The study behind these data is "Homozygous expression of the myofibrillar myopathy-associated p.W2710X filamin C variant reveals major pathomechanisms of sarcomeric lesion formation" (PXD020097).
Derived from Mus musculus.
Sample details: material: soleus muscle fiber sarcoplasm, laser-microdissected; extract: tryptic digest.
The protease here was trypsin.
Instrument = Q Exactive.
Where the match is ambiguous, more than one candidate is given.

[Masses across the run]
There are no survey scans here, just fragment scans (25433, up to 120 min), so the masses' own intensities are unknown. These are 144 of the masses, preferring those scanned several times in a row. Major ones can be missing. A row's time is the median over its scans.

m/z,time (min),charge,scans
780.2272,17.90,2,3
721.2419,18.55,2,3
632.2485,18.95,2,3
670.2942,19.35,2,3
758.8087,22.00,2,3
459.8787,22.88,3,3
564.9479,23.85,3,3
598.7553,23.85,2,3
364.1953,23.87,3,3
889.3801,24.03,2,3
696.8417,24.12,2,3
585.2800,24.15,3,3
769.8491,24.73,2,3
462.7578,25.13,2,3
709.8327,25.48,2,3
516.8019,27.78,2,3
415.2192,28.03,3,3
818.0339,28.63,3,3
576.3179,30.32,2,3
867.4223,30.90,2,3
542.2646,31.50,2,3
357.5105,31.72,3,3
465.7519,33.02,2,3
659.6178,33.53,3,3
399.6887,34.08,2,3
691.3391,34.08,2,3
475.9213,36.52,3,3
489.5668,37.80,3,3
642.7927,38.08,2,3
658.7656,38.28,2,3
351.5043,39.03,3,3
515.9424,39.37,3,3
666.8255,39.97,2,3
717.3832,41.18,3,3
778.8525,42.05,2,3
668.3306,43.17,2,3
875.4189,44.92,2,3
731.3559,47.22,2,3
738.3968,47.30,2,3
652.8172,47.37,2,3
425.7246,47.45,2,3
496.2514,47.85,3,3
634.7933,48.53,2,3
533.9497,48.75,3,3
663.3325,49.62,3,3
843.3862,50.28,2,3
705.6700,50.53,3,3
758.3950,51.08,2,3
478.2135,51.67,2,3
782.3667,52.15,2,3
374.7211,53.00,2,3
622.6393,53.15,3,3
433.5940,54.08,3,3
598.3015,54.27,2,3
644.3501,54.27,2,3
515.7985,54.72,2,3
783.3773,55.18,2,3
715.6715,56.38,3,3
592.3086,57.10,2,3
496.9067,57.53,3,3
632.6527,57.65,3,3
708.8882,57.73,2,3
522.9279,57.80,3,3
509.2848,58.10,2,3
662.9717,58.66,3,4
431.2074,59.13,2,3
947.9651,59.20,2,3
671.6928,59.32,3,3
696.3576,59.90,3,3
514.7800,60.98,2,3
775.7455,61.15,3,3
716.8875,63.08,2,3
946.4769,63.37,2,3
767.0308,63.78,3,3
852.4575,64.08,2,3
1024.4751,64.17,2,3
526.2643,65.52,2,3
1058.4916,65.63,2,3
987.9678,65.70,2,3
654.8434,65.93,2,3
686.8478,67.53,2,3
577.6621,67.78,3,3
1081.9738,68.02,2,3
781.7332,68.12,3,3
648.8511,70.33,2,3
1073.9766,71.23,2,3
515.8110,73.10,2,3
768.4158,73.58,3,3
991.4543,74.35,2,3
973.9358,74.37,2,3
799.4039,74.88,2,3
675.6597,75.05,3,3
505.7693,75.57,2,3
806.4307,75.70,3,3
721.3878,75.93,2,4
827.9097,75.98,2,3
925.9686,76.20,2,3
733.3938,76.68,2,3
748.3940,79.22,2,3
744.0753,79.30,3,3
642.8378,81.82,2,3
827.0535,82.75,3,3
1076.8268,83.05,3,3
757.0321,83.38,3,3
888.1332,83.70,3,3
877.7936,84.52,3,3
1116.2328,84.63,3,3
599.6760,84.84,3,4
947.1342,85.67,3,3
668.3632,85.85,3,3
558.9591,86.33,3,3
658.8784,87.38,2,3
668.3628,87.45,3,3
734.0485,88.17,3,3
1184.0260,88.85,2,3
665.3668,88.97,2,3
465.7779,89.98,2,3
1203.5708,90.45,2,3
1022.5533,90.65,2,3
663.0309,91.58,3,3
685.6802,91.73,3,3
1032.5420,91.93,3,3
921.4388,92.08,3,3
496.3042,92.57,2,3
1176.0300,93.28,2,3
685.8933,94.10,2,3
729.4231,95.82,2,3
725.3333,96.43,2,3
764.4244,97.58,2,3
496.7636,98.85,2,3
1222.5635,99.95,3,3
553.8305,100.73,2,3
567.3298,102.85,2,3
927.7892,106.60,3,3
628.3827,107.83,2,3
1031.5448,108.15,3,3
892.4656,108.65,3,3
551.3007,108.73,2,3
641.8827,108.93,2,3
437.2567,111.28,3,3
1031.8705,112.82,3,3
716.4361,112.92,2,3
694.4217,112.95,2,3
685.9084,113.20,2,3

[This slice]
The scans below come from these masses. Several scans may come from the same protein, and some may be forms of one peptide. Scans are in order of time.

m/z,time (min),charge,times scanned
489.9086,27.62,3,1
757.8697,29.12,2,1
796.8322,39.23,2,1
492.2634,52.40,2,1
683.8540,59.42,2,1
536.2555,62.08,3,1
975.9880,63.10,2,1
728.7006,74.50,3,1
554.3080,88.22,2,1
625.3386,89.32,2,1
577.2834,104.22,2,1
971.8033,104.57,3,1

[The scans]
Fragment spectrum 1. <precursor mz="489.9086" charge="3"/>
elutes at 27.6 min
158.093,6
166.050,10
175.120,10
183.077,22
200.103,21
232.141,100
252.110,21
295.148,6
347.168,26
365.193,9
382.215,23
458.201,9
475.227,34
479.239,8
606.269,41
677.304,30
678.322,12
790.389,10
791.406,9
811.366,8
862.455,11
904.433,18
Candidate: AQINHNIAMQN[Deamidated]GR
Confidence in the match: very strong
Protein: Myozenin-2 (Myoz2, Q9JJW5)
Peak annotations: 175.12: y_1 | 232.14: y_2 | 347.17: y_3 | 475.23: y_4 | 606.27: y_5 | 677.30: y_6 | 790.39: y_7 | 904.43: y_8 | 200.10: b_2 | 862.46: b_8 | 158.09: y_1-NH3 | 458.20: y_4-NH3 | 183.08: b_2-NH3 | 252.11: int(NH) | 365.19: int(INH) | 479.24: int(INHN)

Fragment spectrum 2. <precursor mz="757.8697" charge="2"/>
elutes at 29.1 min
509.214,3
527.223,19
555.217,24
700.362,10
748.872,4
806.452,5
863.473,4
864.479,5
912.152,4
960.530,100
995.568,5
Candidate: DGTSGHPGPIGPP[Oxidation]GPR
Confidence in the match: very weak
Protein: Collagen alpha-1(III) chain (Col3a1, P08121), if the peptide is right
Peak annotations: 806.45: y_8 | 863.47: y_9 | 960.53: y_10 | 700.36: y_15++ | 555.22: b_6 | 527.22: a_6 | 748.87: p-H2O++ | 864.48: y_9 isotope

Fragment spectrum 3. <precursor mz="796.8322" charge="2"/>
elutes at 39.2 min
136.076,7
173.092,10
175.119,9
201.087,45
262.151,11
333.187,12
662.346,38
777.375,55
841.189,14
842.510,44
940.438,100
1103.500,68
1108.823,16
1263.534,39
Candidate: AEEC[Carbamidomethyl]YYDETVASR
Confidence in the match: very strong
Protein: Laminin subunit alpha-2 (Lama2, Q60675)
Peak annotations: 175.12: y_1 | 262.15: y_2 | 333.19: y_3 | 662.35: y_6 | 777.38: y_7 | 940.44: y_8 | 1103.50: y_9 | 1263.53: y_10 | 201.09: b_2 | 173.09: a_2 | 136.08: immonium Y

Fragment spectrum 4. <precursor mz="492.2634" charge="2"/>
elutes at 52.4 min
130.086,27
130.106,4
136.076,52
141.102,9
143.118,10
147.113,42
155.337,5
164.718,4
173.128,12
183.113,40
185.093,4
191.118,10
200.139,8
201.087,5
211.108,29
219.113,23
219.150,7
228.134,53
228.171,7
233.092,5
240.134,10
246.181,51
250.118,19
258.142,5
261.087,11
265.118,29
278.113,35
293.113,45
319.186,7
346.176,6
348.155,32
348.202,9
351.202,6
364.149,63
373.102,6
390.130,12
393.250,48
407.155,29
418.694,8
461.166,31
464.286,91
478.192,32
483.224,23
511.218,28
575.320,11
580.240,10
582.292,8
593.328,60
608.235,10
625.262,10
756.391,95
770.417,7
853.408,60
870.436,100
Candidate: INYEAFVK
Confidence in the match: very strong
Protein: Myosin light chain 1/3, skeletal muscle isoform (Myl1, P05977) (or a close relative)
Peak annotations: 147.11: y_1 | 246.18: y_2 | 393.25: y_3 | 464.29: y_4 | 593.33: y_5 | 756.39: y_6 | 870.44: y_7 | 228.13: b_2 | 130.09: y_1-NH3 | 228.17: y_2-H2O | 575.32: y_5-H2O | 853.41: y_7-NH3 | 211.11: b_2-NH3 | 200.14: a_2 | 191.12: int(AF-CO) | 201.09: int(EA) | 219.11: int(AF) | 250.12: int(NY-CO) | 265.12: int(YE-CO) | 278.11: int(NY) | 293.11: int(YE) | 348.16: int(EAF) | 364.15: int(YEA) | 407.16: int(NYE) | 478.19: int(NYEA) | 511.22: int(YEAF) | 136.08: immonium Y

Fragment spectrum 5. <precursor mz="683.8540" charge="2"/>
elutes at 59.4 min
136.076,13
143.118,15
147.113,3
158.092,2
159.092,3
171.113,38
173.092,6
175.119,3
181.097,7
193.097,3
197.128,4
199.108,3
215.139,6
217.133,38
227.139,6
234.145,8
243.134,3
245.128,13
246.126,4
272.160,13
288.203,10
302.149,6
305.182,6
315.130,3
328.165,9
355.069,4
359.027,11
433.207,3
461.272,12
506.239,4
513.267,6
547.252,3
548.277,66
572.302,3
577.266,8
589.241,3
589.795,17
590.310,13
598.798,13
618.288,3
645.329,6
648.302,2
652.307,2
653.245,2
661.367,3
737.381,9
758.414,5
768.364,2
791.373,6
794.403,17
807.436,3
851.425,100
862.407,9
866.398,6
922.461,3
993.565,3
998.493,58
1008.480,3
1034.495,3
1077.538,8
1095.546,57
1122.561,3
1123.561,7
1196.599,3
Candidate: VATPFGGFEK[Formyl]ASK
Confidence in the match: strong
Protein: Myozenin-2 (Myoz2, Q9JJW5)
Peak annotations: 147.11: y_1 | 234.15: y_2 | 305.18: y_3 | 461.27: y_4 | 590.31: y_5 | 737.38: y_6 | 794.40: y_7 | 851.43: y_8 | 998.49: y_9 | 1095.55: y_10 | 548.28: y_10++ | 1196.60: y_11 | 598.80: y_11++ | 171.11: b_2 | 272.16: b_3 | 572.30: y_5-H2O | 1077.54: y_10-H2O | 589.80: y_11-H2O++ | 143.12: a_2 | 173.09: int(AT) | 181.10: int(TP-H2O) | 199.11: int(TP) | 217.13: int(PF-CO) | 245.13: int(PF) | 302.15: int(PFG) | 433.21: int(FEK[Formyl]) | 506.24: int(PFGGF)

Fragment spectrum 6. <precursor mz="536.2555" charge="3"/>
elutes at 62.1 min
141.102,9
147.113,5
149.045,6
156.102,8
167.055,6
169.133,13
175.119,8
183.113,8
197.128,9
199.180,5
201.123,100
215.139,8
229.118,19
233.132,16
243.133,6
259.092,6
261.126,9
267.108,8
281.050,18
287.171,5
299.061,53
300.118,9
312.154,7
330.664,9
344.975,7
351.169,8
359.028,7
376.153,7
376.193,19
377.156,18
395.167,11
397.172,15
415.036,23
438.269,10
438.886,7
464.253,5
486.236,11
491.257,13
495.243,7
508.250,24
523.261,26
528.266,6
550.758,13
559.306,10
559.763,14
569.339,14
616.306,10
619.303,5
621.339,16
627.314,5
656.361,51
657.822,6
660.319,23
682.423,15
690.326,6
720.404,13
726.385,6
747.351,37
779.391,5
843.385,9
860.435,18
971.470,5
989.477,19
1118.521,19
Candidate: DIM[Oxidation]IEELSHFSNR
Confidence in the match: very strong
Protein: Myozenin-2 (Myoz2, Q9JJW5)
Peak annotations: 175.12: y_1 | 376.19: y_3 | 523.26: y_4 | 660.32: y_5 | 330.66: y_5++ | 747.35: y_6 | 860.44: y_7 | 989.48: y_8 | 495.24: y_8++ | 1118.52: y_9 | 559.76: y_9++ | 616.31: y_10++ | 229.12: b_2 | 376.15: b_3 | 971.47: y_8-H2O | 486.24: y_8-H2O++ | 550.76: y_9-H2O++ | 312.15: b_3-CH4SO | 201.12: a_2 | 215.14: int(IE-CO) | 233.13: int(IM[Oxidation]-CO) | 243.13: int(IE) | 259.09: int(EE) | 261.13: int(IM[Oxidation])
Probable co-eluting peptide: HEQILVLDPPSDLK (3+), giving 147.11: y_1 | 267.11: b_2 | 395.17: b_3 | 508.25: b_4 | 559.31: y_5 | 621.34: b_5 | 656.36: y_6 | 720.40: b_6

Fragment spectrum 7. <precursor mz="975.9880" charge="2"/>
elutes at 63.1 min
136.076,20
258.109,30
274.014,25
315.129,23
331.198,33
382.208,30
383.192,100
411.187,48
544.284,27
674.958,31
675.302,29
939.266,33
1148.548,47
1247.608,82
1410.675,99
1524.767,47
Candidate: QEGILYVDDASSQTISPK
Confidence in the match: strong
Protein: Laminin subunit alpha-2 (Lama2, Q60675)
Peak annotations: 331.20: y_3 | 1148.55: y_11 | 1247.61: y_12 | 1410.68: y_13 | 258.11: b_2 | 315.13: b_3 | 411.19: b_4-NH3 | 136.08: immonium Y

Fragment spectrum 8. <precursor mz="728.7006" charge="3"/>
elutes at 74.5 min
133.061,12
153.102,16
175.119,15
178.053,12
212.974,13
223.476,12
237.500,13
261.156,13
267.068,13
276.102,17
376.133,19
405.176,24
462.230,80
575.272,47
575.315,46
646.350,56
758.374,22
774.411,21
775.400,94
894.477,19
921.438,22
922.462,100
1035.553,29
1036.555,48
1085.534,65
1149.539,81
Candidate: KIEFEQFLPMM[Oxidation]QAISNNK
Confidence in the match: strong
Also possible: KIEFEQFLPM[Oxidation]MQAISNNK (very weak)
Localization is not certain.
Protein: Myosin light chain 1/3, skeletal muscle isoform (Myl1, P05977)
Peak annotations for the first candidate: 261.16: y_2 | 462.23: y_4 | 575.32: y_5 | 646.35: y_6 | 774.41: y_7 | 921.44: y_8 | 1149.54: y_10 | 575.27: y_10++ | 775.40: b_6 | 922.46: b_7 | 1035.55: b_8 | 1085.53: y_10-CH4SO | 758.37: b_6-NH3 | 894.48: a_7 | 276.10: int(M[Oxidation]Q) | 376.13: int(PMM[Oxidation]) | 405.18: int(FEQ)

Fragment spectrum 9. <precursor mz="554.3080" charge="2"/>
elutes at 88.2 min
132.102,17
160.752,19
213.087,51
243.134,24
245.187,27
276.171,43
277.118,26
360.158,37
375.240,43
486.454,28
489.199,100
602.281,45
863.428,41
Candidate: FKVPDFELL
Confidence in the match: very strong
Protein: Myozenin-2 (Myoz2, Q9JJW5)
Peak annotations: 132.10: y_1 | 245.19: y_2 | 276.17: b_2 | 375.24: b_3 | 863.43: b_7 | 360.16: int(PDF) | 489.20: int(PDFE) | 602.28: int(PDFEL)

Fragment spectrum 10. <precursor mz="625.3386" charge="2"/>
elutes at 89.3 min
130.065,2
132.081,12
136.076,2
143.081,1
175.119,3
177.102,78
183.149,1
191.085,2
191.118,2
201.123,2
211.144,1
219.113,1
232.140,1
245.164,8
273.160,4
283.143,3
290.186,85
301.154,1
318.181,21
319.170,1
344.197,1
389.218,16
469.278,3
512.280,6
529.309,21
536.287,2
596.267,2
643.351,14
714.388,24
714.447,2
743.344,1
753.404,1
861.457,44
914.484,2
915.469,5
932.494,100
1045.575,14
Candidate: [Carbamidomethyl]-FLAFANPLSGR
Confidence in the match: moderate
Protein: Myozenin-2 (Myoz2, Q9JJW5), if the peptide is right
Peak annotations: 175.12: y_1 | 232.14: y_2 | 319.17: y_3 | 529.31: y_5 | 643.35: y_6 | 714.39: y_7 | 861.46: y_8 | 932.49: y_9 | 1045.58: y_10 | 318.18: b_2 | 389.22: b_3 | 536.29: b_4 | 512.28: y_5-NH3 | 915.47: y_9-NH3 | 914.48: b_8-NH3 | 177.10: a_1 | 290.19: a_2 | 183.15: int(PL-CO) | 191.12: int(AF-CO) | 201.12: int(LS) | 211.14: int(PL) | 219.11: int(AF)

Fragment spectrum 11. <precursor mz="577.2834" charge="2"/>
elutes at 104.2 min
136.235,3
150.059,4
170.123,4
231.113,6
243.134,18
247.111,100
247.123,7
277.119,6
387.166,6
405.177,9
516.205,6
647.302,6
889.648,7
Candidate: IEFEQFLPM
Confidence in the match: very strong
Protein: Myosin light chain 1/3, skeletal muscle isoform (Myl1, P05977)
Peak annotations: 150.06: y_1 | 247.11: y_2 | 243.13: b_2 | 647.30: b_5 | 277.12: int(EF) | 387.17: int(FEQ-H2O) | 405.18: int(FEQ)

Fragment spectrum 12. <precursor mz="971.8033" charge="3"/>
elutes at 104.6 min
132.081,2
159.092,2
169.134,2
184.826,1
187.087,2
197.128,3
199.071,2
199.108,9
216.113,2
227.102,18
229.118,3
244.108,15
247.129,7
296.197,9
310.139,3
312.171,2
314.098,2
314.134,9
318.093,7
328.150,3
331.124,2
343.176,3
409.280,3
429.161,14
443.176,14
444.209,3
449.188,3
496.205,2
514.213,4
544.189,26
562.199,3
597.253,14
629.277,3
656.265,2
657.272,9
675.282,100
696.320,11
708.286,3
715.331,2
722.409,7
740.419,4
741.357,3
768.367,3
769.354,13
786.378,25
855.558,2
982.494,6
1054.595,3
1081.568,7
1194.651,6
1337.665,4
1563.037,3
Candidate: GWVSENIPVVITTEPTEDATVPESDDL
Confidence in the match: strong
Protein: Myozenin-2 (Myoz2, Q9JJW5)
Peak annotations: 247.13: y_2 | 449.19: y_4 | 675.28: y_6 | 244.11: b_2 | 343.18: b_3 | 786.38: b_7 | 982.49: b_9 | 1081.57: b_10 | 1194.65: b_11 | 229.12: y_2-H2O | 657.27: y_6-H2O | 656.27: b_6-NH3 | 768.37: b_7-H2O | 769.35: b_7-NH3 | 216.11: a_2 | 169.13: int(PV-CO) | 197.13: int(PV) | 199.11: int(PT) | 227.10: int(EP) | 296.20: int(PVV) | 310.14: int(TEP-H2O) | 314.13: int(PES) | 318.09: int(SDD) | 328.15: int(TEP) | 331.12: int(SEN) | 409.28: int(IPVV) | 429.16: int(PESD) | 443.18: int(PTED) | 444.21: int(SENI) | 514.21: int(PTEDA) | 544.19: int(PESDD) | 159.09: immonium W

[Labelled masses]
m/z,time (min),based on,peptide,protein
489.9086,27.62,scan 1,AQINHNIAMQN[Deamidated]GR,Myoz2
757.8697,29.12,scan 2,DGTSGHPGPIGPP[Oxidation]GPR (only a guess),"Col3a1, if the peptide is right"
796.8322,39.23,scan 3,AEEC[Carbamidomethyl]YYDETVASR,Lama2
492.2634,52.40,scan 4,INYEAFVK,Myl1 (or a close relative)
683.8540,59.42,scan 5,VATPFGGFEK[Formyl]ASK,Myoz2
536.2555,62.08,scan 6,DIM[Oxidation]IEELSHFSNR,Myoz2
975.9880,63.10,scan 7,QEGILYVDDASSQTISPK,Lama2
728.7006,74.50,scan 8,KIEFEQFLPMM[Oxidation]QAISNNK (site uncertain),Myl1
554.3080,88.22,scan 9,FKVPDFELL,Myoz2
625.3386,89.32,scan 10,[Carbamidomethyl]-FLAFANPLSGR (uncertain),"Myoz2, if the peptide is right"
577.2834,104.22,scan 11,IEFEQFLPM,Myl1
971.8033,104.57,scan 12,GWVSENIPVVITTEPTEDATVPESDDL,Myoz2

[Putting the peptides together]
- Scans 1, 5, 6, 9 and 12: 5 peptides of Myozenin-2 (Myoz2, Q9JJW5). These scans cover residues 41-53, 79-91, 188-200, 204-212 and 238-264 of its 264 residues. Scan 10 may belong here too.
- Scans 3 and 7: 2 peptides of Laminin subunit alpha-2 (Lama2, Q60675). These scans cover residues 346-358 and 2853-2870 of its 3118 residues.
- Scans 4, 8 and 11: 3 peptides of Myosin light chain 1/3, skeletal muscle isoform (Myl1, P05977). These scans cover residues 101-118 and 176-183 of its 188 residues. 1 of the peptides could also come from a close relative.